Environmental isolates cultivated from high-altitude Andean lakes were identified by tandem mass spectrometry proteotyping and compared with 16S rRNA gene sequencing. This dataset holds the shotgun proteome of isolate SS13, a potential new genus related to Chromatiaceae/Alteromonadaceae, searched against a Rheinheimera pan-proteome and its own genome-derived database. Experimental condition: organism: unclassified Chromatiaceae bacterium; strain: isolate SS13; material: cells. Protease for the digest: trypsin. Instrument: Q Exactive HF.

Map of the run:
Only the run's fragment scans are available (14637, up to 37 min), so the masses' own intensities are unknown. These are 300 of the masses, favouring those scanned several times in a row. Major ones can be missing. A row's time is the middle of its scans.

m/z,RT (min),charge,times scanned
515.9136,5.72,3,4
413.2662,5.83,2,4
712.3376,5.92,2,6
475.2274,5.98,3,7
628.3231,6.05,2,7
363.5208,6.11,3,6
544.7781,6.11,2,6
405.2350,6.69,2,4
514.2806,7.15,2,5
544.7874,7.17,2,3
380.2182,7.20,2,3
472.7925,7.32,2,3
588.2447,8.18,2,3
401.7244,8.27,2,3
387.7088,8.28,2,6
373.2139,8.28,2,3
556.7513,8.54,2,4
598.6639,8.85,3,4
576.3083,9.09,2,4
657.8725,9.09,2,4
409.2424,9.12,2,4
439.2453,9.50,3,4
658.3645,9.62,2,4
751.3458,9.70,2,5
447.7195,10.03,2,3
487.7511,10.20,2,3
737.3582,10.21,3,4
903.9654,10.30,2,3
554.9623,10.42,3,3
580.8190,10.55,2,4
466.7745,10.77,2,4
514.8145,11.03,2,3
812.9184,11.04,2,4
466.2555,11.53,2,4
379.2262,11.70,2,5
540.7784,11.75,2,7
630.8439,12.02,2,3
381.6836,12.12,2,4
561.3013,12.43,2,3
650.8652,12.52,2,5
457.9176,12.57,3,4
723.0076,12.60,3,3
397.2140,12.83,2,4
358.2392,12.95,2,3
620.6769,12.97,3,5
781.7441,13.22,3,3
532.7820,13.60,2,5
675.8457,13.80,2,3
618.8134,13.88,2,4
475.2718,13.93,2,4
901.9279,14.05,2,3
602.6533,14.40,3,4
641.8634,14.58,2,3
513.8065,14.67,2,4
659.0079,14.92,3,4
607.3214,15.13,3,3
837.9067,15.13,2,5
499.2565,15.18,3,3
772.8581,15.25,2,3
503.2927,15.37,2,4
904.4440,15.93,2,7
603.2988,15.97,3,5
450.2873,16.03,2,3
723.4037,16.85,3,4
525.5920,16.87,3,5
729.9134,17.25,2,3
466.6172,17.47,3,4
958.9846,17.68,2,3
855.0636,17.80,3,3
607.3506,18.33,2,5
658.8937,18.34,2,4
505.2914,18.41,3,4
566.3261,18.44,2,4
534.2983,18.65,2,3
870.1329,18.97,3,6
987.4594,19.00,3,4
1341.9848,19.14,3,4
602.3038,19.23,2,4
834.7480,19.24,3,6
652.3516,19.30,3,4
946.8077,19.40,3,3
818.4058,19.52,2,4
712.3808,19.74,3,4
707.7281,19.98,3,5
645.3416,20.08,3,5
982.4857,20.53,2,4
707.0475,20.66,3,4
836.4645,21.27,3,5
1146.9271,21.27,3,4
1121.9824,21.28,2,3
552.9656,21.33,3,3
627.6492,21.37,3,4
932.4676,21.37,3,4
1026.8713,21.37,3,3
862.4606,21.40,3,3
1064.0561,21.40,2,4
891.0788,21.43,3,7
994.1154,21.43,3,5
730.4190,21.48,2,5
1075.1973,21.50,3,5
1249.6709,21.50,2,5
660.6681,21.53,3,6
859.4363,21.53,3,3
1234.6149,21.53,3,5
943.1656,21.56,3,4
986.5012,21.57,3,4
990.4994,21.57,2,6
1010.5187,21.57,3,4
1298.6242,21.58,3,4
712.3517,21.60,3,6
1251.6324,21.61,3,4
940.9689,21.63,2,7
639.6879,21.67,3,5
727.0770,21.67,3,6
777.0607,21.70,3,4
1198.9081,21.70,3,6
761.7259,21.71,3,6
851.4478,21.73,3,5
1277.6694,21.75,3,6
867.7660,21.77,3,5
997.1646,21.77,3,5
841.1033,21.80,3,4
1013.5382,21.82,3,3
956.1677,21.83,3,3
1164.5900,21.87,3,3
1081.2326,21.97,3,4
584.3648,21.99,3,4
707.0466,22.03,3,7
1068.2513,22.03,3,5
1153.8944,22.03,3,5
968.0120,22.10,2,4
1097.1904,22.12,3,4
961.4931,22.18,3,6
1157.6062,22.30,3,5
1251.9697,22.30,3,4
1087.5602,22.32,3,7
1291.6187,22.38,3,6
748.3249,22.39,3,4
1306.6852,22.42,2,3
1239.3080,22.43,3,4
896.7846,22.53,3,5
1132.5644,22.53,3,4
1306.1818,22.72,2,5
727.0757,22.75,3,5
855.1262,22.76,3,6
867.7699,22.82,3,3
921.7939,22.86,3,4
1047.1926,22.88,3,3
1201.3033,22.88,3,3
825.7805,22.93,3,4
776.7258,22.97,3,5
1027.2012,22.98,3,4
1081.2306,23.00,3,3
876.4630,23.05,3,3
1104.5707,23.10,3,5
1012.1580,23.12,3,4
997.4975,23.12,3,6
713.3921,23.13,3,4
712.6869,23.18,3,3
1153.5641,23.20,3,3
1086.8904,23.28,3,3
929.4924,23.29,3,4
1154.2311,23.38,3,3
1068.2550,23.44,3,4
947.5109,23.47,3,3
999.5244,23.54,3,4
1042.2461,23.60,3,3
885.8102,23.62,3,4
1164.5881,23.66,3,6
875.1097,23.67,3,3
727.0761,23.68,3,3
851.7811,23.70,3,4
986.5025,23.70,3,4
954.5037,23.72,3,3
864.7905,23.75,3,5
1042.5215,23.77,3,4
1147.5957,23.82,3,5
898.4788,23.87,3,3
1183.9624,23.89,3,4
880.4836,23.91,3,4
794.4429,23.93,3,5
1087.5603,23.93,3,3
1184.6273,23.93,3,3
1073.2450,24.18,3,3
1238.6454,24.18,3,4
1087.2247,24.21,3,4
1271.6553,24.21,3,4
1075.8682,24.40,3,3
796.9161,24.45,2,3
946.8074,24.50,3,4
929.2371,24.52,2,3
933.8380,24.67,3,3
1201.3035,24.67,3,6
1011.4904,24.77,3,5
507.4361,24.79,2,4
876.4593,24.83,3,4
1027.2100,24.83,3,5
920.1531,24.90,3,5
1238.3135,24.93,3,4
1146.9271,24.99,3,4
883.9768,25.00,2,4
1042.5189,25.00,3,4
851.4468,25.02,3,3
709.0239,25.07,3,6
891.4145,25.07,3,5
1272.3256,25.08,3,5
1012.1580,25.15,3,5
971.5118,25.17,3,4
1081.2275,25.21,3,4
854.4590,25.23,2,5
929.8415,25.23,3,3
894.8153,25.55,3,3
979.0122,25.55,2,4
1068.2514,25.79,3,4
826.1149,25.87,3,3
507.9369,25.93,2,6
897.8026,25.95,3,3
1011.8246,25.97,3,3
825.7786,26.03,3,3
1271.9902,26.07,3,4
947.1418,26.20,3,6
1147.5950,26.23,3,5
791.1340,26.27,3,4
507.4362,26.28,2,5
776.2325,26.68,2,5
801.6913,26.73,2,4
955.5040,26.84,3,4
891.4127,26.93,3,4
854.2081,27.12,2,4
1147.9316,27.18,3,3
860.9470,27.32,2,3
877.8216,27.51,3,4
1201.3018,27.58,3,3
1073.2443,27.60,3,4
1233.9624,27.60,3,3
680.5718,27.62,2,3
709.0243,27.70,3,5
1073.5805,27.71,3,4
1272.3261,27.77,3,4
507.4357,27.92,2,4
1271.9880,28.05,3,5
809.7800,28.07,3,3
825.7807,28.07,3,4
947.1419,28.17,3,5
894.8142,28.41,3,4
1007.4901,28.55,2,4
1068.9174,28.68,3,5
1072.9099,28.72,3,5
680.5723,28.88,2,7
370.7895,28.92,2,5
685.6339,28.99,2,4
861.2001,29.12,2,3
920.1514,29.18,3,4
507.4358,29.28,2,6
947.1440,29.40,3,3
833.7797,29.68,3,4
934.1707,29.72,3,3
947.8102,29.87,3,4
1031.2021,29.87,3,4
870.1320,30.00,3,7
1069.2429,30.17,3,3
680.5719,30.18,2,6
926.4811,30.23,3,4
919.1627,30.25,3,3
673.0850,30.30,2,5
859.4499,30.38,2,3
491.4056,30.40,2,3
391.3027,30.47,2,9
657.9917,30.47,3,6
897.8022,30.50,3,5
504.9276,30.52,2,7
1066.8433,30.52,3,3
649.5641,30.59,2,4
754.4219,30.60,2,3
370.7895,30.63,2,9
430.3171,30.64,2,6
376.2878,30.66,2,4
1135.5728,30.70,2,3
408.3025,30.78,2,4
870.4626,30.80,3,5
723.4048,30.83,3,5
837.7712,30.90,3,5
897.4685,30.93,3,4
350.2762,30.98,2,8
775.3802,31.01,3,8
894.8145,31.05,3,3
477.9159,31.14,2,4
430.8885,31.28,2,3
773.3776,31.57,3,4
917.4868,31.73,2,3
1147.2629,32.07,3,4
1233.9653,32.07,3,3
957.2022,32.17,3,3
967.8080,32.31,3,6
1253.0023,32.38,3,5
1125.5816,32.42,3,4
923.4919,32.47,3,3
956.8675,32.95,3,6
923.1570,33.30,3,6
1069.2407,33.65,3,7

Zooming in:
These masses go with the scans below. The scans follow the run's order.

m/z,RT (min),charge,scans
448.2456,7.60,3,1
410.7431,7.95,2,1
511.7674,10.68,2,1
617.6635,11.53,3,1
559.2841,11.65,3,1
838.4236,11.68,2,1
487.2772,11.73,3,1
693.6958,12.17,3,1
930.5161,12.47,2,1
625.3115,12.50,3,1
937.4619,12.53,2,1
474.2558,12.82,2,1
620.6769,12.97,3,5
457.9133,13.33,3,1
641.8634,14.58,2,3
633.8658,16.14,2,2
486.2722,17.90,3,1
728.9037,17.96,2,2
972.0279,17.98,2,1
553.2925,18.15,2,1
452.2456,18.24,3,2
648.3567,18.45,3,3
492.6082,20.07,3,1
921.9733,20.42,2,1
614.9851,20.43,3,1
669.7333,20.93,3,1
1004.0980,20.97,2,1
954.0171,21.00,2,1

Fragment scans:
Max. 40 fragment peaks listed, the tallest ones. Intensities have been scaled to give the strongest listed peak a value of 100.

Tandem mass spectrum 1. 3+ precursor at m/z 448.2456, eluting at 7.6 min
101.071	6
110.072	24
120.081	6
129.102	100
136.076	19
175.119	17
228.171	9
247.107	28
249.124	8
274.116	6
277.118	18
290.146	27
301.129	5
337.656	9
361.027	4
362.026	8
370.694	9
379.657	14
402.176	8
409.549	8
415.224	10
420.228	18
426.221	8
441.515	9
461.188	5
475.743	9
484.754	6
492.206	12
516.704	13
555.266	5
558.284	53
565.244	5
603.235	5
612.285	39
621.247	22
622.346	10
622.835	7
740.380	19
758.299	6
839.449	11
Peptide candidates: {"VKFEVKGEHNR": "99%"}
Peaks accounted for: [(110.07, "imm. H"), (120.08, "imm. F"), (175.12, "y1"), (228.17, "b2"), (370.69, "y6^2"), (415.22, "y10^3"), (420.23, "y7^2"), (426.22, "y3"), (475.74, "y8-H2O^2"), (484.75, "y8^2"), (555.27, "y4"), (558.28, "y9^2"), (612.29, "y5"), (740.38, "y6"), (839.45, "y7")]

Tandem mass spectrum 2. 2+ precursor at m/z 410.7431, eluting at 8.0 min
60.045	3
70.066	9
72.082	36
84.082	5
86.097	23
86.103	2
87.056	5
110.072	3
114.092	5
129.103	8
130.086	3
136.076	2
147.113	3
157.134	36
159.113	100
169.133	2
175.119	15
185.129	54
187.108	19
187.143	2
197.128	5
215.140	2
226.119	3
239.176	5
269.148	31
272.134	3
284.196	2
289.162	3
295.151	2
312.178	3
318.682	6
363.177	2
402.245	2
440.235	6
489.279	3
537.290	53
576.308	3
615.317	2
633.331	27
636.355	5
Peptide candidates: {"ALVPQHR": "70%"}
Peaks accounted for: [(70.07, "imm. P"), (72.08, "imm. V"), (86.10, "imm. L/I"), (110.07, "imm. H"), (157.13, "a2"), (169.13, "internal-VP-CO"), (175.12, "y1"), (185.13, "b2"), (197.13, "internal-VP"), (226.12, "internal-PQ"), (269.15, "y4^2"), (284.20, "b3"), (295.15, "y2-NH3"), (312.18, "y2"), (318.68, "y5^2"), (363.18, "internal-PQH"), (440.24, "y3"), (537.29, "y4"), (636.36, "y5")]

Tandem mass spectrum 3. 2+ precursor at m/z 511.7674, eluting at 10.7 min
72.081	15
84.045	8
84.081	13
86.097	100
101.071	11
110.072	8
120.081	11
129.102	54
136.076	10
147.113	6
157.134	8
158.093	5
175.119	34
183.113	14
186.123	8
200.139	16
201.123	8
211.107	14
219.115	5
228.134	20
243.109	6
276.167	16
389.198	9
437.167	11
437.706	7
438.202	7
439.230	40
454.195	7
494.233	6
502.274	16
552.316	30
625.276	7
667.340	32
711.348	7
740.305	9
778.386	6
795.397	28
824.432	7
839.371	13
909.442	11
Peptide candidates: {"LNQDIYTR": "99%"}
Peaks accounted for: [(84.05, "imm. Q-NH3"), (86.10, "imm. L/I"), (101.07, "imm. Q"), (136.08, "imm. Y"), (158.09, "y1-NH3"), (175.12, "y1"), (200.14, "a2"), (211.11, "b2-NH3"), (228.13, "b2"), (243.11, "internal-NQ"), (276.17, "y2"), (389.20, "y6-H2O^2"), (439.23, "y3"), (454.20, "b4-NH3"), (552.32, "y4"), (667.34, "y5"), (795.40, "y6"), (909.44, "y7")]

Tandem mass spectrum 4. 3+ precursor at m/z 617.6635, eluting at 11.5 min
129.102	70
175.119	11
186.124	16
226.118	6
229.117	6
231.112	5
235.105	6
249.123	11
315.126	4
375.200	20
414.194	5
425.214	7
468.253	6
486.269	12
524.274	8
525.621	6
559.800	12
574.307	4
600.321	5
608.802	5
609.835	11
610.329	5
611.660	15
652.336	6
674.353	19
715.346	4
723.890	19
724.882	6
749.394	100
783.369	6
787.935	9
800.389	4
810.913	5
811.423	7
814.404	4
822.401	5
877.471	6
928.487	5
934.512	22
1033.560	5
Peptide candidates: {"EFKVEANVGKPQVSYR": "99%"}
Peaks accounted for: [(175.12, "y1"), (186.12, "internal-GK"), (226.12, "internal-PQ"), (229.12, "internal-VE"), (249.12, "a2"), (375.20, "y6^2"), (425.21, "y3"), (486.27, "b4-H2O"), (524.27, "y4"), (574.31, "y10^2"), (600.32, "b11^2"), (609.84, "y11^2"), (611.66, "precursor-H2O^3"), (652.34, "y5"), (674.35, "y12^2"), (723.89, "y13^2"), (749.39, "y6"), (787.94, "y14^2"), (800.39, "b7-H2O"), (934.51, "y8")]

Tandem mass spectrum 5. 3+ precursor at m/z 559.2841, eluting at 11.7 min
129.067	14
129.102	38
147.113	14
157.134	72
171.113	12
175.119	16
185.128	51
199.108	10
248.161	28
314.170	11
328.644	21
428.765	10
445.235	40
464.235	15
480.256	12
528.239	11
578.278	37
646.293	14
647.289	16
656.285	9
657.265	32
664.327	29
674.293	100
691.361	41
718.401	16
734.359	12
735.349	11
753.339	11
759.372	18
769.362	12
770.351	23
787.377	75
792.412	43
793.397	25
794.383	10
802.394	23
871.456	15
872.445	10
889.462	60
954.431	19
Peptide candidates: {"QMREELPTINSETK": "99%"}
Peaks accounted for: [(129.10, "y1-H2O"), (147.11, "y1"), (171.11, "internal-PT-CO"), (199.11, "internal-PT"), (248.16, "y2"), (328.64, "b5-H2O^2"), (445.24, "y8^2"), (464.24, "y4"), (578.28, "y5"), (646.29, "a5"), (656.29, "b5-H2O"), (657.27, "b5-NH3"), (674.29, "b5"), (691.36, "y6"), (769.36, "b6-H2O"), (770.35, "b6-NH3"), (787.38, "b6"), (792.41, "y7"), (871.46, "y8-H2O"), (889.46, "y8")]

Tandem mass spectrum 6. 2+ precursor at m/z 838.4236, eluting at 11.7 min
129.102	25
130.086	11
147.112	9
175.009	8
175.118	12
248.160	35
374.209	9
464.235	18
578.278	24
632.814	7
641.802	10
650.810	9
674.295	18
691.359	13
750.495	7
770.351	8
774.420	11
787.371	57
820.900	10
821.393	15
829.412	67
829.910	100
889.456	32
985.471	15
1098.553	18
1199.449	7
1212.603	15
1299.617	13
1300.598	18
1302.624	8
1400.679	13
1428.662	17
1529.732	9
Same neutral mass as scan 5, in a different charge state and at about the same time. The peaks in common include scan 5's b5, b6, y1, y2, y4, y5, y6 and y8.
Peptide candidates: {"QMREELPTINSETK": "99%"}
Peaks accounted for: [(129.10, "y1-H2O"), (130.09, "y1-NH3"), (147.11, "y1"), (248.16, "y2"), (464.24, "y4"), (578.28, "y5"), (641.80, "b11-NH3^2"), (674.30, "b5"), (691.36, "y6"), (770.35, "b6-NH3"), (787.37, "b6"), (829.41, "precursor-H2O^2"), (829.91, "precursor-NH3^2"), (889.46, "y8"), (985.47, "b8"), (1098.55, "b9"), (1212.60, "b10"), (1299.62, "b11"), (1400.68, "a12"), (1428.66, "b12"), (1529.73, "b13")]

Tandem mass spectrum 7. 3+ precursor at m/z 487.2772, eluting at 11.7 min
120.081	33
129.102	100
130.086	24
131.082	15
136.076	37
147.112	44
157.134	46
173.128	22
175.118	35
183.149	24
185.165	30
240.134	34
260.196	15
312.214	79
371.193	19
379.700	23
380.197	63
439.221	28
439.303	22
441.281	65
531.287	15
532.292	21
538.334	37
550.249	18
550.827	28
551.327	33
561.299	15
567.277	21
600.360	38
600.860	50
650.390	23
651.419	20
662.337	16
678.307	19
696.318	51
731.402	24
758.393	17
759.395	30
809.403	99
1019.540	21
Peptide candidates: {"ALKQPIIEQYEK": "99%"}
Peaks accounted for: [(129.10, "y1-H2O"), (130.09, "y1-NH3"), (136.08, "imm. Y"), (147.11, "y1"), (157.13, "a2"), (371.19, "internal-IEQ"), (439.22, "y3"), (441.28, "b4"), (538.33, "b5"), (550.25, "y4-NH3"), (567.28, "y4"), (651.42, "b6"), (678.31, "y5-H2O"), (696.32, "y5"), (809.40, "y6"), (1019.54, "y8")]

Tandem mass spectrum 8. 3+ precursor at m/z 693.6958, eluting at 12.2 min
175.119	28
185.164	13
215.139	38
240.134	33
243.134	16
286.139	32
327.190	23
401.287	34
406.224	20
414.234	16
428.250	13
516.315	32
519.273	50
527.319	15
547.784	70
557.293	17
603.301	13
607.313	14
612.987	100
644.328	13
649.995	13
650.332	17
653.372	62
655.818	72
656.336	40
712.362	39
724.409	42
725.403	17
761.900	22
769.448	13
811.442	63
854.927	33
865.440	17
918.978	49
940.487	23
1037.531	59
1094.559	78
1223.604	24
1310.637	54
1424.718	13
Peptide candidates: {"IEKGEVISEGPESAHDILR": "99%"}
Peaks accounted for: [(175.12, "y1"), (215.14, "a2"), (243.13, "b2"), (286.14, "internal-GEV"), (327.19, "y5^2"), (401.29, "y3"), (406.22, "y7^2"), (414.23, "internal-KGEV"), (428.25, "b4"), (516.32, "y4"), (519.27, "y9^2"), (547.78, "y10^2"), (557.29, "b5"), (603.30, "y11-H2O^2"), (612.99, "y17^3"), (653.37, "y5"), (655.82, "y12^2"), (712.36, "y13^2"), (724.41, "y6"), (761.90, "y14^2"), (769.45, "b7"), (811.44, "y7"), (854.93, "y16^2"), (918.98, "y17^2"), (940.49, "y8"), (1037.53, "y9"), (1094.56, "y10"), (1223.60, "y11"), (1310.64, "y12")]

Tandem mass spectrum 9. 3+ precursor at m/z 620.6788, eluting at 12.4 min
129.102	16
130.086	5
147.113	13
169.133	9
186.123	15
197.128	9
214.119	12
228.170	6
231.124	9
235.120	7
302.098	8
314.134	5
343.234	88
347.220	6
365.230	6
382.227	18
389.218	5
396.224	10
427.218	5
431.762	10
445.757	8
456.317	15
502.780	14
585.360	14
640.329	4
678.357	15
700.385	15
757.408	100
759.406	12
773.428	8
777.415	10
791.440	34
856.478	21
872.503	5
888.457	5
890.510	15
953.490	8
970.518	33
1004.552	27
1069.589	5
Peptide candidates: {"VKHPSEIVNVGDEIPVK": "99%"}
Peaks accounted for: [(129.10, "y1-H2O"), (130.09, "y1-NH3"), (147.11, "y1"), (169.13, "internal-PV-CO"), (186.12, "internal-VN-CO"), (197.13, "internal-PV"), (214.12, "internal-VN"), (228.17, "b2"), (235.12, "internal-HP"), (302.10, "internal-GDE"), (314.13, "internal-PSE"), (343.23, "y3"), (347.22, "b3-H2O"), (365.23, "b3"), (396.22, "b7^2"), (427.22, "internal-PSEI"), (445.76, "b8^2"), (456.32, "y4"), (502.78, "b9^2"), (585.36, "y5"), (640.33, "internal-PSEIVN"), (678.36, "b6"), (700.39, "y6"), (757.41, "y7"), (759.41, "b14^2"), (773.43, "b7-H2O"), (791.44, "b7"), (856.48, "y8"), (872.50, "b8-H2O"), (890.51, "b8"), (953.49, "y9-NH3"), (970.52, "y9"), (1004.55, "b9"), (1069.59, "y10")]

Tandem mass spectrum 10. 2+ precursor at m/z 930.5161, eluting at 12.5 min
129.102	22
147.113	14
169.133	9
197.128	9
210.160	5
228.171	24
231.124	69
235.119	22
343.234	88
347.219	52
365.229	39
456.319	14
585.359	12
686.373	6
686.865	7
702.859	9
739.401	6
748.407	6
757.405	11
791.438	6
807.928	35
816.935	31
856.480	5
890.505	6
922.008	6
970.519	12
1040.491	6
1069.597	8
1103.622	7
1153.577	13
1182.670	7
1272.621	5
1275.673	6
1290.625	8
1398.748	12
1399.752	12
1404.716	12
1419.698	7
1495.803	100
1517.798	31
The same neutral mass as scan 9, at another charge and at about the same time. Shared peaks include that scan's y1, y3, y4, y5, y7, y8, y9 and y10.
Peptide candidates: {"VKHPSEIVNVGDEIPVK": "99%"}
Peaks accounted for: [(129.10, "y1-H2O"), (147.11, "y1"), (169.13, "internal-PV-CO"), (197.13, "internal-PV"), (210.16, "b2-H2O"), (228.17, "b2"), (235.12, "internal-HP"), (343.23, "y3"), (347.22, "b3-H2O"), (365.23, "b3"), (456.32, "y4"), (585.36, "y5"), (702.86, "b13^2"), (739.40, "y7-H2O"), (748.41, "y14^2"), (757.41, "y7"), (791.44, "b7"), (807.93, "b15^2"), (816.94, "y15^2"), (856.48, "y8"), (890.51, "b8"), (922.01, "precursor-NH3^2"), (970.52, "y9"), (1069.60, "y10"), (1103.62, "b10"), (1182.67, "y11"), (1275.67, "b12"), (1398.75, "y13"), (1399.75, "y13 13C"), (1404.72, "b13"), (1495.80, "y14"), (1517.80, "b14")]

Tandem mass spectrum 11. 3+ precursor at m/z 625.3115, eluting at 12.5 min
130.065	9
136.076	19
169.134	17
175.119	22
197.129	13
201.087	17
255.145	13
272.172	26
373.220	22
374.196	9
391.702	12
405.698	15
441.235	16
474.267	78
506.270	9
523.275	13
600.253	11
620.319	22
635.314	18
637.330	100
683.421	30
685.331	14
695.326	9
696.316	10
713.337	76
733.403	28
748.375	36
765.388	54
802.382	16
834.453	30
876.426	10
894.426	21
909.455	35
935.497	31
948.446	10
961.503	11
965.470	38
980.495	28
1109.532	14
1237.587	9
Peptide candidates: {"FGNSHGLPVAEQYTTPR": "99%"}
Peaks accounted for: [(136.08, "imm. Y"), (169.13, "internal-PV-CO"), (175.12, "y1"), (197.13, "internal-PV"), (201.09, "internal-AE"), (255.15, "y2-NH3"), (272.17, "y2"), (373.22, "y3"), (374.20, "y6-H2O^2"), (405.70, "b8^2"), (474.27, "y4"), (600.25, "b6"), (637.33, "y5"), (695.33, "b7-H2O"), (696.32, "b7-NH3"), (713.34, "b7"), (765.39, "y6"), (876.43, "y7-H2O"), (894.43, "y7"), (909.46, "b9"), (948.45, "y8-NH3"), (965.47, "y8"), (980.50, "b10"), (1109.53, "b11"), (1237.59, "b12")]

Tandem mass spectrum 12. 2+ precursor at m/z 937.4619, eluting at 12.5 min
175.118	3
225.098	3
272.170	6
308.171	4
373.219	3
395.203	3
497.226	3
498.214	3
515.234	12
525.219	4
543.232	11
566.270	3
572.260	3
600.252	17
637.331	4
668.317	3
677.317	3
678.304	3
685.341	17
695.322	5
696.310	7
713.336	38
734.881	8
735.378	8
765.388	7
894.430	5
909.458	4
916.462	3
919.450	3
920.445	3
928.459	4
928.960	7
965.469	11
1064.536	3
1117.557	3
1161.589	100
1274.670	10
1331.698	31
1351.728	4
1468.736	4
The same neutral mass as scan 11, at another charge and at about the same time. Recurring here: that scan's b9, y1, y2, y3, y5, y6, y7 and y8.
Peptide candidates: {"FGNSHGLPVAEQYTTPR": "99%"}
Peaks accounted for: [(175.12, "y1"), (225.10, "internal-SH"), (272.17, "y2"), (308.17, "internal-HGL"), (373.22, "y3"), (395.20, "internal-SHGL"), (515.23, "a5"), (525.22, "b5-H2O"), (543.23, "b5"), (572.26, "a6"), (600.25, "b6"), (637.33, "y5"), (685.34, "a7"), (695.32, "b7-H2O"), (696.31, "b7-NH3"), (713.34, "b7"), (734.88, "y13^2"), (735.38, "y13^2 13C"), (765.39, "y6"), (894.43, "y7"), (909.46, "b9"), (928.46, "precursor-H2O^2"), (928.96, "precursor-H2O^2 13C"), (965.47, "y8"), (1064.54, "y9"), (1161.59, "y10"), (1274.67, "y11"), (1331.70, "y12")]

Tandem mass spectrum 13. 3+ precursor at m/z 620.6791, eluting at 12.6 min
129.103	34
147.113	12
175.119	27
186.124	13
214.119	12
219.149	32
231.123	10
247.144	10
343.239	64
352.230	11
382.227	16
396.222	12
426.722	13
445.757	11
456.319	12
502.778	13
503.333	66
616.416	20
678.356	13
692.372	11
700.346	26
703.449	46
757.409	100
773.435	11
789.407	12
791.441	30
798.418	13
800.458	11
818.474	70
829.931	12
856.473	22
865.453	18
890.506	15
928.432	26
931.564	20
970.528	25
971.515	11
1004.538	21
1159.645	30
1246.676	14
Same precursor as scan 9 and at about the same time. Recurring here: scan 9's b9, b9^2, y1, y3, y4, y7, y8 and y9.
Peptide candidates: {"VKHPSEIVNVGDEIPVK": "99%"}
Peaks accounted for: [(129.10, "y1-H2O"), (147.11, "y1"), (343.24, "y3"), (396.22, "b7^2"), (445.76, "b8^2"), (456.32, "y4"), (502.78, "b9^2"), (678.36, "b6"), (757.41, "y7"), (773.44, "b7-H2O"), (791.44, "b7"), (856.47, "y8"), (890.51, "b8"), (970.53, "y9"), (1004.54, "b9")]

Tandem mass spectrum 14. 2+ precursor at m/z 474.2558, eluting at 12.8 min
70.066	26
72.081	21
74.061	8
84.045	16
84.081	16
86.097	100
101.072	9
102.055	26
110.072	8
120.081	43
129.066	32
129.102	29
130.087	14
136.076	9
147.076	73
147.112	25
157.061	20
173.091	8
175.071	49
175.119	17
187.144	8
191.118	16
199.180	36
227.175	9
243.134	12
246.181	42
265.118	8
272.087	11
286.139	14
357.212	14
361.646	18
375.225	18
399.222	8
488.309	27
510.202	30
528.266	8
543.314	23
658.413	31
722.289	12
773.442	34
Peptide candidates: {"SSDGLLEVK": "99%"}
Peaks accounted for: [(72.08, "imm. V"), (84.05, "imm. E-H2O"), (84.08, "imm. K-NH3"), (86.10, "imm. L/I"), (102.06, "imm. E"), (129.10, "y1-H2O"), (130.09, "y1-NH3"), (147.08, "a2"), (147.11, "y1"), (157.06, "b2-H2O"), (175.07, "b2"), (199.18, "internal-LL-CO"), (227.18, "internal-LL"), (243.13, "internal-LE"), (246.18, "y2"), (272.09, "b3-H2O"), (286.14, "internal-DGL"), (357.21, "y3-H2O"), (375.23, "y3"), (399.22, "internal-DGLL"), (488.31, "y4"), (658.41, "y6"), (773.44, "y7")]

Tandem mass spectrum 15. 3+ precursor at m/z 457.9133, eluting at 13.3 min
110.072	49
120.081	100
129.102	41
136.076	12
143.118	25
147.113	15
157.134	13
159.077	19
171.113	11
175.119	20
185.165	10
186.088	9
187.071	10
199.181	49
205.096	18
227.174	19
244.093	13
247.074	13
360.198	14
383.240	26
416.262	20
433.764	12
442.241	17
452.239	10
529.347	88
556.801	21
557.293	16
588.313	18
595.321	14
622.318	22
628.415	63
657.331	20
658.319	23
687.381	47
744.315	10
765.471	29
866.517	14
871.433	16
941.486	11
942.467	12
Peptide candidates: {"KMDMTHVLQLR": "50%", "KMDMTHVLQIR": "50%"}
I/L variants: identical fragment masses.
Peaks accounted for under the best match: [(110.07, "imm. H"), (175.12, "y1"), (383.24, "y6^2"), (416.26, "y3"), (433.76, "y7^2"), (452.24, "precursor-NH3^3"), (529.35, "y4"), (556.80, "y9^2"), (622.32, "y10^2"), (628.42, "y5"), (744.32, "b6"), (765.47, "y6"), (866.52, "y7")]

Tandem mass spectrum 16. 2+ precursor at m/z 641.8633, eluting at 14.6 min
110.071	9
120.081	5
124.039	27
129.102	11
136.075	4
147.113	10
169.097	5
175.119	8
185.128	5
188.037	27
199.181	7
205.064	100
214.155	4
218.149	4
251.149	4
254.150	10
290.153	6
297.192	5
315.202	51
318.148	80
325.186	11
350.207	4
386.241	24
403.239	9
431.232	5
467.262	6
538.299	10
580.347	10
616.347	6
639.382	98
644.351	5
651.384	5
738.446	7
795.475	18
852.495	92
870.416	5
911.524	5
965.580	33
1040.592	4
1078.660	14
Peptide candidates: {"GM[+15.9949]LLGGVPGVAPAK": "99%"}
Peaks accounted for: [(129.10, "y1-H2O"), (147.11, "y1"), (169.10, "internal-AP"), (205.06, "b2"), (218.15, "y2"), (254.15, "b3-CH4SO"), (290.15, "a3"), (297.19, "y3-H2O"), (315.20, "y3"), (318.15, "b3"), (325.19, "internal-PGVA"), (386.24, "y4"), (403.24, "a4"), (431.23, "b4"), (580.35, "b7-CH4SO"), (639.38, "y7"), (738.45, "y8"), (795.48, "y9"), (852.50, "y10"), (965.58, "y11"), (1078.66, "y12")]

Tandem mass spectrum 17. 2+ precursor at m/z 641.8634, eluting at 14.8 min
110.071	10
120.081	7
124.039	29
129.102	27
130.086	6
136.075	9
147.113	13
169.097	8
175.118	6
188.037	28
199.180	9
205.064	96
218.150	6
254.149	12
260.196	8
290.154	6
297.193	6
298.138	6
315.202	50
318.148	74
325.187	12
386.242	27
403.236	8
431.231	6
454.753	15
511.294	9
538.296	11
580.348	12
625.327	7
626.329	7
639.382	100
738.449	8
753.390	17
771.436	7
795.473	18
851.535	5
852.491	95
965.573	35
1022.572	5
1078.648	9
The same precursor as scan 16 and at about the same time. The peaks in common include scan 16's y2, y3, y4, y7, y8, y9, y10 and y11.
Peptide candidates: {"GM[+15.9949]LLGGVPGVAPAK": "99%"}
Peaks accounted for: [(129.10, "y1-H2O"), (130.09, "y1-NH3"), (147.11, "y1"), (169.10, "internal-AP"), (205.06, "b2"), (218.15, "y2"), (254.15, "b3-CH4SO"), (290.15, "a3"), (297.19, "y3-H2O"), (315.20, "y3"), (318.15, "b3"), (325.19, "internal-PGVA"), (386.24, "y4"), (403.24, "a4"), (431.23, "b4"), (580.35, "b7-CH4SO"), (626.33, "b7-H2O"), (639.38, "y7"), (738.45, "y8"), (795.47, "y9"), (852.49, "y10"), (965.57, "y11")]

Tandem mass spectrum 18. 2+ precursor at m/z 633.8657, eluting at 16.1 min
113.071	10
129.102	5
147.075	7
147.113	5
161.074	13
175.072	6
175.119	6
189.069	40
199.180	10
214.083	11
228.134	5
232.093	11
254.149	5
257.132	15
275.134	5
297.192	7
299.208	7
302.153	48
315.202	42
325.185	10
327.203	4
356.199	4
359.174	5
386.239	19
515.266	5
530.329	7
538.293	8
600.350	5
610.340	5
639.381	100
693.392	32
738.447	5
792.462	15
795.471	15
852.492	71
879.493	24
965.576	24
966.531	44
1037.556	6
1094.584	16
Against scan 16, the neutral mass is about 16.00 Da lighter. Shared peaks include scan 16's y1, y3, y4, y7, y8, y9, y10 and y11. Shifted by that mass: that scan's b2 to 189.07, b3 to 302.15.
Peptide candidates: {"GMLLGGVPGVAPAK": "99%"}
Peaks accounted for: [(129.10, "y1-H2O"), (147.11, "y1"), (161.07, "a2"), (189.07, "b2"), (228.13, "internal-LGG"), (254.15, "internal-GVP"), (297.19, "y3-H2O"), (302.15, "b3"), (315.20, "y3"), (325.19, "internal-PGVA"), (327.20, "internal-LGGV"), (386.24, "y4"), (610.34, "b7-H2O"), (639.38, "y7"), (738.45, "y8"), (795.47, "y9"), (852.49, "y10"), (965.58, "y11")]

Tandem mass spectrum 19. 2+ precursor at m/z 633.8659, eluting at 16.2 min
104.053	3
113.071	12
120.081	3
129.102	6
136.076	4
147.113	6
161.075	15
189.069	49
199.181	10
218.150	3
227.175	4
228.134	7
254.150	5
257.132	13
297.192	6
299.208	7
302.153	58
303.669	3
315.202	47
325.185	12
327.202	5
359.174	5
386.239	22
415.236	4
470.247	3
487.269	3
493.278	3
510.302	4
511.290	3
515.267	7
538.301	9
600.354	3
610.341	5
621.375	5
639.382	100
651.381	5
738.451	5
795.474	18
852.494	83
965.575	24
Same precursor as scan 18 and at about the same time. Shared peaks include that scan's y1, y3, y4, y7, y8, y9, y10 and y11.
Peptide candidates: {"GMLLGGVPGVAPAK": "99%"}
Peaks accounted for: [(104.05, "imm. M"), (129.10, "y1-H2O"), (147.11, "y1"), (161.08, "a2"), (189.07, "b2"), (199.18, "internal-LL-CO"), (218.15, "y2"), (227.18, "internal-LL"), (228.13, "internal-LGG"), (254.15, "internal-GVP"), (297.19, "y3-H2O"), (302.15, "b3"), (315.20, "y3"), (325.19, "internal-PGVA"), (327.20, "internal-LGGV"), (386.24, "y4"), (415.24, "b4"), (493.28, "internal-PGVAPA"), (610.34, "b7-H2O"), (639.38, "y7"), (738.45, "y8"), (795.47, "y9"), (852.49, "y10"), (965.58, "y11")]

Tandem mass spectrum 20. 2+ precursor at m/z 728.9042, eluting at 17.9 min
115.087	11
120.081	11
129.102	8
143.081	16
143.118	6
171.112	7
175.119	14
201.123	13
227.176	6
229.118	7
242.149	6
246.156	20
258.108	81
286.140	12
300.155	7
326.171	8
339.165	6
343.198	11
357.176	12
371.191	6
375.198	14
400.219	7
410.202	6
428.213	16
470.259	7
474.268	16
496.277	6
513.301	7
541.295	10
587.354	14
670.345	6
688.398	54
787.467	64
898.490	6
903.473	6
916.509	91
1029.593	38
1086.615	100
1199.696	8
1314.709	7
Peptide candidates: {"AADLGLEVTLVEAR": "99%"}
Peaks accounted for: [(115.09, "a2"), (143.08, "b2"), (143.12, "internal-LG-CO"), (171.11, "internal-LG"), (175.12, "y1"), (201.12, "internal-VT"), (229.12, "internal-DL"), (246.16, "y2"), (258.11, "b3"), (286.14, "internal-DLG"), (300.16, "internal-ADL"), (343.20, "a4"), (357.18, "internal-ADLG"), (371.19, "b4"), (375.20, "y3"), (400.22, "a5"), (410.20, "b5-H2O"), (428.21, "b5"), (474.27, "y4"), (513.30, "a6"), (541.30, "b6"), (587.35, "y5"), (670.35, "b7"), (688.40, "y6"), (787.47, "y7"), (898.49, "y8-H2O"), (916.51, "y8"), (1029.59, "y9"), (1086.62, "y10"), (1199.70, "y11")]

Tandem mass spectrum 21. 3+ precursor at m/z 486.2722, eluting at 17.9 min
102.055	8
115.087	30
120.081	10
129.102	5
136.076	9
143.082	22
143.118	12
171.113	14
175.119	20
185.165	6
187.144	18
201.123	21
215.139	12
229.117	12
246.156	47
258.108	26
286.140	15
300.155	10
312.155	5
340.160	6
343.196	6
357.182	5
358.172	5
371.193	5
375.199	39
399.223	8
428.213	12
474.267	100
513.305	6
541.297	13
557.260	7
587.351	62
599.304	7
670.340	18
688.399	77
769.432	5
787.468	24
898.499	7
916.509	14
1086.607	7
Same neutral mass as scan 20, in a different charge state and at about the same time. Shared peaks include that scan's y2, y3, y4, y5, y6, y7, y8 and y10.
Peptide candidates: {"AADLGLEVTLVEAR": "99%"}
Peaks accounted for: [(102.06, "imm. E"), (115.09, "a2"), (143.08, "b2"), (143.12, "internal-LG-CO"), (171.11, "internal-LG"), (175.12, "y1"), (187.14, "internal-TL-CO"), (201.12, "internal-VT"), (215.14, "internal-TL"), (229.12, "internal-DL"), (246.16, "y2"), (258.11, "b3"), (286.14, "internal-DLG"), (300.16, "internal-ADL"), (343.20, "a4"), (358.17, "y3-NH3"), (371.19, "b4"), (375.20, "y3"), (399.22, "internal-DLGL"), (428.21, "b5"), (474.27, "y4"), (513.31, "a6"), (541.30, "b6"), (587.35, "y5"), (670.34, "b7"), (688.40, "y6"), (787.47, "y7"), (898.50, "y8-H2O"), (916.51, "y8"), (1086.61, "y10")]

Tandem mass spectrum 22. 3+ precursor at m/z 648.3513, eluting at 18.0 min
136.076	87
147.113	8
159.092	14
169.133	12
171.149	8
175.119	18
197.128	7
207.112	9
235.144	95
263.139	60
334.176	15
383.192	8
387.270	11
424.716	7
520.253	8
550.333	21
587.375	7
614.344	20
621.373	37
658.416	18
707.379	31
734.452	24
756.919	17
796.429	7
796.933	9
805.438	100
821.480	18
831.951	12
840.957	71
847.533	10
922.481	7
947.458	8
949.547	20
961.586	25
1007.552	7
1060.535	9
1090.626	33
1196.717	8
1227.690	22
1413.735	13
Peptide candidates: {"VYAPVGEHENLLAYLVR": "99%"}
Peaks accounted for: [(136.08, "imm. Y"), (169.13, "internal-PV-CO"), (175.12, "y1"), (197.13, "internal-PV"), (235.14, "a2"), (263.14, "b2"), (334.18, "b3"), (383.19, "internal-PVGE"), (387.27, "y3"), (520.25, "internal-PVGEH"), (550.33, "y4"), (614.34, "y10^2"), (621.37, "y5"), (707.38, "y12^2"), (734.45, "y6"), (756.92, "y13^2"), (796.43, "y14-H2O^2"), (796.93, "y14-NH3^2"), (805.44, "y14^2"), (831.95, "y15-H2O^2"), (840.96, "y15^2"), (847.53, "y7"), (922.48, "y16^2"), (961.59, "y8"), (1090.63, "y9"), (1227.69, "y10"), (1413.74, "y12")]

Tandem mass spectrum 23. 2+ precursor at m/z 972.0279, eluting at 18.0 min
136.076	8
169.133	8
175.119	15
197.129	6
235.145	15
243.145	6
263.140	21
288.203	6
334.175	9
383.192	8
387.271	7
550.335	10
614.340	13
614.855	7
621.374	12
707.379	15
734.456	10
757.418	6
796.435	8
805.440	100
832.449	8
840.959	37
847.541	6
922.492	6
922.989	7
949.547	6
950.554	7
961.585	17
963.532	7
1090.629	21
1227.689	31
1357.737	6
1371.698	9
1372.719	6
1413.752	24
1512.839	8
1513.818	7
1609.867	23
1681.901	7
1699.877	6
The same neutral mass as scan 22, in a different charge state and at about the same time. Shared peaks include that scan's y8, y9, y10, y12, y12^2, y14^2, y15^2 and y16^2.
Peptide candidates: {"VYAPVGEHENLLAYLVR": "99%"}
Peaks accounted for: [(136.08, "imm. Y"), (169.13, "internal-PV-CO"), (175.12, "y1"), (197.13, "internal-PV"), (235.15, "a2"), (263.14, "b2"), (334.18, "b3"), (383.19, "internal-PVGE"), (387.27, "y3"), (550.34, "y4"), (621.37, "y5"), (707.38, "y12^2"), (734.46, "y6"), (796.44, "y14-H2O^2"), (805.44, "y14^2"), (832.45, "y15-NH3^2"), (840.96, "y15^2"), (847.54, "y7"), (922.49, "y16^2"), (922.99, "y16^2 13C"), (961.59, "y8"), (1090.63, "y9"), (1227.69, "y10"), (1413.75, "y12"), (1609.87, "y14")]

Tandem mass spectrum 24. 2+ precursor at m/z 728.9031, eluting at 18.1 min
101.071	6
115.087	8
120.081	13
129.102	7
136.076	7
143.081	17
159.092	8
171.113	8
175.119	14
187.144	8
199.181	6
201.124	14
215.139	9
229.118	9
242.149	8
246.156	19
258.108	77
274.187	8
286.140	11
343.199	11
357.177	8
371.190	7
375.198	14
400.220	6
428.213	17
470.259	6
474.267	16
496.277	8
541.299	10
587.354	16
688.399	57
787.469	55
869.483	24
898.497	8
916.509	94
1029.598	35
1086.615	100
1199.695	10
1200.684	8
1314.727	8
Same precursor as scan 20 and at about the same time. Recurring here: scan 20's y4, y5, y6, y7, y8, y9, y10 and y11.
Peptide candidates: {"AADLGLEVTLVEAR": "99%"}
Peaks accounted for: [(115.09, "a2"), (143.08, "b2"), (171.11, "internal-LG"), (175.12, "y1"), (187.14, "internal-TL-CO"), (201.12, "internal-VT"), (215.14, "internal-TL"), (229.12, "internal-DL"), (246.16, "y2"), (258.11, "b3"), (286.14, "internal-DLG"), (343.20, "a4"), (357.18, "internal-ADLG"), (371.19, "b4"), (375.20, "y3"), (400.22, "a5"), (428.21, "b5"), (474.27, "y4"), (541.30, "b6"), (587.35, "y5"), (688.40, "y6"), (787.47, "y7"), (898.50, "y8-H2O"), (916.51, "y8"), (1029.60, "y9"), (1086.62, "y10"), (1199.70, "y11"), (1314.73, "y12")]

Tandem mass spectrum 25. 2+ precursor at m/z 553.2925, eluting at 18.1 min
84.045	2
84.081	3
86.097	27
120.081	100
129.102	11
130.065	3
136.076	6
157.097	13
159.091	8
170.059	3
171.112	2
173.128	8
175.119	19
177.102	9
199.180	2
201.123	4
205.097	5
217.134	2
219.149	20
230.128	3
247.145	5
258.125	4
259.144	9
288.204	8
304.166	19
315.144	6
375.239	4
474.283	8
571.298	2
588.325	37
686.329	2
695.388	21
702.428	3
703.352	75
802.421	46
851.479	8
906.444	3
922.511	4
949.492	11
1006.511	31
Peptide candidates: {"VGFVDNWLR": "99%"}
Peaks accounted for: [(86.10, "imm. L/I"), (120.08, "imm. F"), (129.10, "a2"), (157.10, "b2"), (159.09, "imm. W"), (175.12, "y1"), (177.10, "internal-GF-CO"), (205.10, "internal-GF"), (219.15, "internal-FV-CO"), (247.15, "internal-FV"), (288.20, "y2"), (304.17, "b3"), (474.28, "y3"), (571.30, "y4-NH3"), (588.33, "y4"), (686.33, "y5-NH3"), (703.35, "y5"), (802.42, "y6"), (949.49, "y7"), (1006.51, "y8")]

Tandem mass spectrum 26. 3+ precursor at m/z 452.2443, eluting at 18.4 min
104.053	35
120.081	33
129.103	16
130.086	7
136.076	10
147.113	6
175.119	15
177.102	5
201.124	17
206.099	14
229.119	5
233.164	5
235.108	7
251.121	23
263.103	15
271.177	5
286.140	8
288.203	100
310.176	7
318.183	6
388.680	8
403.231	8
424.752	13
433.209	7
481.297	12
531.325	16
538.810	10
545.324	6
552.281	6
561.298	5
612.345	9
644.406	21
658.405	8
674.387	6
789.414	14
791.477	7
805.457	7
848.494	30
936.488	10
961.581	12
Peptide candidates: {"MFDLGFIKDIR": "99%"}
Peaks accounted for: [(104.05, "imm. M"), (120.08, "imm. F"), (175.12, "y1"), (201.12, "internal-DL-CO"), (229.12, "internal-DL"), (235.11, "internal-FD-CO"), (251.12, "a2"), (263.10, "internal-FD"), (271.18, "y2-NH3"), (286.14, "internal-DLG"), (288.20, "y2"), (318.18, "internal-LGF"), (403.23, "y3"), (424.75, "y7^2"), (433.21, "internal-FDLG"), (481.30, "y8^2"), (531.33, "y4"), (538.81, "y9^2"), (612.35, "y10^2"), (644.41, "y5"), (791.48, "y6"), (848.49, "y7"), (961.58, "y8")]

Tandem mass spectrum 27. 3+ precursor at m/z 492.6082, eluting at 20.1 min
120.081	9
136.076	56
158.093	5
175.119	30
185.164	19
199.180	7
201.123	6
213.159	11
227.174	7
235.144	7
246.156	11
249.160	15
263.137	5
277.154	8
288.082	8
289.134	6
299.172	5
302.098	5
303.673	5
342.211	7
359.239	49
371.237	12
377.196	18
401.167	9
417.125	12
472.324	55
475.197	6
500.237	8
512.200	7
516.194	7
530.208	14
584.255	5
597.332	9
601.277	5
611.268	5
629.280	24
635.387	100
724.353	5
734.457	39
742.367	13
Peptide candidates: {"VLDGDEIVYIIAR": "50%", "VIDGDEIVYIIAR": "50%"}
I/L variants: identical fragment masses.
Peaks accounted for under the best match: [(136.08, "imm. Y"), (158.09, "y1-NH3"), (175.12, "y1"), (185.16, "a2"), (199.18, "internal-II-CO"), (213.16, "b2"), (227.17, "internal-II"), (235.14, "internal-VY-CO"), (246.16, "y2"), (249.16, "internal-YI-CO"), (263.14, "internal-VY"), (277.15, "internal-YI"), (288.08, "internal-DGD"), (302.10, "internal-GDE"), (342.21, "y3-NH3"), (359.24, "y3"), (401.17, "internal-LDGD"), (417.13, "internal-DGDE"), (472.32, "y4"), (500.24, "b5"), (611.27, "b6-H2O"), (629.28, "b6"), (635.39, "y5"), (724.35, "b7-H2O"), (734.46, "y6"), (742.37, "b7")]

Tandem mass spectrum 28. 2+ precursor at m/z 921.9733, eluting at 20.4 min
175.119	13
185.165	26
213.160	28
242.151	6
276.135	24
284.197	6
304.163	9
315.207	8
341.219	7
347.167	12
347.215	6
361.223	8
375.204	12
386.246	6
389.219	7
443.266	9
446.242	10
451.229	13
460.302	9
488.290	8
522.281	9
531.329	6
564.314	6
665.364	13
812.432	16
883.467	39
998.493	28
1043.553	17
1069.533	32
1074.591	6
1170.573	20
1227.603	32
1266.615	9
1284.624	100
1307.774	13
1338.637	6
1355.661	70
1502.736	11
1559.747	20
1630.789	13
Peptide candidates: {"VLAGFAGGTADAFTLFER": "50%", "VIAGFAGGTADAFTLFER": "50%"}
I/L variants: identical fragment masses.
Peaks accounted for under the best match: [(175.12, "y1"), (185.17, "a2"), (213.16, "b2"), (242.15, "internal-LAG"), (276.14, "internal-AGF"), (284.20, "b3"), (304.16, "y2"), (341.22, "b4"), (389.22, "internal-LAGF"), (451.23, "y3"), (488.29, "b5"), (564.31, "y4"), (665.36, "y5"), (812.43, "y6"), (883.47, "y7"), (998.49, "y8"), (1069.53, "y9"), (1170.57, "y10"), (1227.60, "y11"), (1266.62, "y12-H2O"), (1284.62, "y12"), (1338.64, "y13-NH3"), (1355.66, "y13"), (1502.74, "y14"), (1559.75, "y15"), (1630.79, "y16")]

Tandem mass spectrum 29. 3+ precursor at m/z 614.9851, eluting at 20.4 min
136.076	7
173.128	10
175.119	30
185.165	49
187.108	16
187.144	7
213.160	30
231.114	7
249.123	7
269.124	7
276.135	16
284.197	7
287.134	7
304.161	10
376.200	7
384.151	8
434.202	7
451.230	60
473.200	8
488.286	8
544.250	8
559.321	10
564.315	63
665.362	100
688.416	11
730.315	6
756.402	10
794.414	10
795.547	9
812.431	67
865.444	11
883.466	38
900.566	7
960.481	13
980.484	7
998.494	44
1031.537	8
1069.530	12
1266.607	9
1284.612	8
Peptide candidates: {"VLAGFAGGTADAFTLFER": "50%", "VIAGFAGGTADAFTLFER": "50%"}
I/L variants: identical fragment masses.
Peaks accounted for under the best match: [(175.12, "y1"), (185.17, "a2"), (213.16, "b2"), (231.11, "internal-FT-H2O"), (249.12, "internal-FT"), (276.14, "internal-AGF"), (284.20, "b3"), (287.13, "y2-NH3"), (304.16, "y2"), (434.20, "y3-NH3"), (451.23, "y3"), (488.29, "b5"), (559.32, "b6"), (564.32, "y4"), (665.36, "y5"), (756.40, "b9-H2O"), (794.41, "y6-H2O"), (812.43, "y6"), (883.47, "y7"), (960.48, "b11"), (980.48, "y8-H2O"), (998.49, "y8"), (1069.53, "y9"), (1266.61, "y12-H2O"), (1284.61, "y12")]

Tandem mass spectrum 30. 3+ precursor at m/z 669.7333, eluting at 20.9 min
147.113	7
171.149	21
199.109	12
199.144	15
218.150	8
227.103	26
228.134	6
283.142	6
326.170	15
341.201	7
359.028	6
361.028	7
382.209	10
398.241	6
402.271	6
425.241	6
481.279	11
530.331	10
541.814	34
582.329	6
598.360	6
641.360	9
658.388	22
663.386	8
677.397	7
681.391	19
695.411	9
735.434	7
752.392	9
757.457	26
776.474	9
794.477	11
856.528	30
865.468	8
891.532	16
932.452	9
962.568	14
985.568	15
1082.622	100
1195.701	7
Peptide candidates: {"VVGAATVTLLPEVVQQALAK": "99%"}
Peaks accounted for: [(147.11, "y1"), (171.15, "a2"), (199.11, "internal-PE-CO"), (199.14, "b2"), (218.15, "y2"), (227.10, "internal-PE"), (228.13, "internal-VQ"), (326.17, "internal-PEV"), (398.24, "b5"), (402.27, "y4"), (425.24, "internal-PEVV"), (481.28, "b6-H2O"), (530.33, "y5"), (541.81, "y10^2"), (598.36, "b7"), (641.36, "y6-NH3"), (658.39, "y6"), (681.39, "b8-H2O"), (757.46, "y7"), (794.48, "b9-H2O"), (856.53, "y8"), (985.57, "y9"), (1082.62, "y10"), (1195.70, "y11")]

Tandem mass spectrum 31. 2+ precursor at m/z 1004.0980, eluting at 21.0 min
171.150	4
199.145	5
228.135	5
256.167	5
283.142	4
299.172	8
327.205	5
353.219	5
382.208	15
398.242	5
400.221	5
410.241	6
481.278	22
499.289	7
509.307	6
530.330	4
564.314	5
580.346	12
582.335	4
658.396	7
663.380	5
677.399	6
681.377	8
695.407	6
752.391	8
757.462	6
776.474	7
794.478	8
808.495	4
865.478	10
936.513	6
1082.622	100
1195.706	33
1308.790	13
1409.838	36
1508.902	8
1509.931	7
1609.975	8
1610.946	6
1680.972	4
The same neutral mass as scan 30, at another charge and at about the same time. Shared peaks include scan 30's b2, b5, y5, y6, y7, y10 and y11.
Peptide candidates: {"VVGAATVTLLPEVVQQALAK": "99%"}
Peaks accounted for: [(171.15, "a2"), (199.15, "b2"), (228.14, "internal-VQ"), (256.17, "b3"), (299.17, "internal-VGAA"), (327.21, "b4"), (398.24, "b5"), (481.28, "b6-H2O"), (499.29, "b6"), (530.33, "y5"), (580.35, "b7-H2O"), (658.40, "y6"), (757.46, "y7"), (794.48, "b9-H2O"), (1082.62, "y10"), (1195.71, "y11"), (1308.79, "y12"), (1409.84, "y13"), (1508.90, "y14"), (1609.98, "y15"), (1680.97, "y16")]

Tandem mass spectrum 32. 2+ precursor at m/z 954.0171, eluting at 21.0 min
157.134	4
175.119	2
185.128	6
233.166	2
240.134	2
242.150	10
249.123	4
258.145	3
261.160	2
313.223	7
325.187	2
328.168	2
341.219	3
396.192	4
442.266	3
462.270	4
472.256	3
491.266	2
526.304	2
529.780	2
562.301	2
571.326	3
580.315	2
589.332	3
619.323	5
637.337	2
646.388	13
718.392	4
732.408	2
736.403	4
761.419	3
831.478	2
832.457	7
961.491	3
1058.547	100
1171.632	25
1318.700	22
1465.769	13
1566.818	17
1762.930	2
Peptide candidates: {"ALGVTFFLPEADAISISR": "99%"}
Peaks accounted for: [(157.13, "a2"), (175.12, "y1"), (185.13, "b2"), (233.17, "internal-FL-CO"), (240.13, "internal-GVT-H2O"), (242.15, "b3"), (249.12, "internal-TF"), (258.15, "internal-GVT"), (261.16, "internal-FL"), (313.22, "a4"), (341.22, "b4"), (396.19, "internal-TFF"), (442.27, "b5"), (462.27, "y4"), (529.78, "y10^2"), (571.33, "b6-H2O"), (589.33, "b6"), (646.39, "y6"), (718.39, "b7-H2O"), (736.40, "b7"), (761.42, "y7"), (831.48, "b8-H2O"), (832.46, "y8"), (961.49, "y9"), (1058.55, "y10"), (1171.63, "y11"), (1318.70, "y12"), (1465.77, "y13"), (1566.82, "y14")]

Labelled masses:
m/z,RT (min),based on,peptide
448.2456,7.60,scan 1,VKFEVKGEHNR
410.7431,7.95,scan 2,ALVPQHR (uncertain)
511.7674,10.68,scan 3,LNQDIYTR
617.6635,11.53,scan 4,EFKVEANVGKPQVSYR
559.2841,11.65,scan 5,QMREELPTINSETK
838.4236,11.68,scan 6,QMREELPTINSETK
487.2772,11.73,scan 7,ALKQPIIEQYEK
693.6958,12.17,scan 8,IEKGEVISEGPESAHDILR
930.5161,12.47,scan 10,VKHPSEIVNVGDEIPVK
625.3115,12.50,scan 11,FGNSHGLPVAEQYTTPR
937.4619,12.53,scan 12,FGNSHGLPVAEQYTTPR
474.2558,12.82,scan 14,SSDGLLEVK
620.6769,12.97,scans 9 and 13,VKHPSEIVNVGDEIPVK
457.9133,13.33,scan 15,KMDMTHVLQLR (I or L uncertain)
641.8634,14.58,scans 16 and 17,GM[+15.9949]LLGGVPGVAPAK
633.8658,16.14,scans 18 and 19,GMLLGGVPGVAPAK
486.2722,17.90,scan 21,AADLGLEVTLVEAR
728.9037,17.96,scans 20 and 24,AADLGLEVTLVEAR
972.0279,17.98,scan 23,VYAPVGEHENLLAYLVR
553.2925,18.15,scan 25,VGFVDNWLR
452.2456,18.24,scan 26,MFDLGFIKDIR
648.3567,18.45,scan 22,VYAPVGEHENLLAYLVR
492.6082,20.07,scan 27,VLDGDEIVYIIAR (I or L uncertain)
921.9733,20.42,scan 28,VLAGFAGGTADAFTLFER (I or L uncertain)
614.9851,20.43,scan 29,VLAGFAGGTADAFTLFER (I or L uncertain)
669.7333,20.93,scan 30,VVGAATVTLLPEVVQQALAK
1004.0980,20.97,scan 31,VVGAATVTLLPEVVQQALAK
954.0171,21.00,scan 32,ALGVTFFLPEADAISISR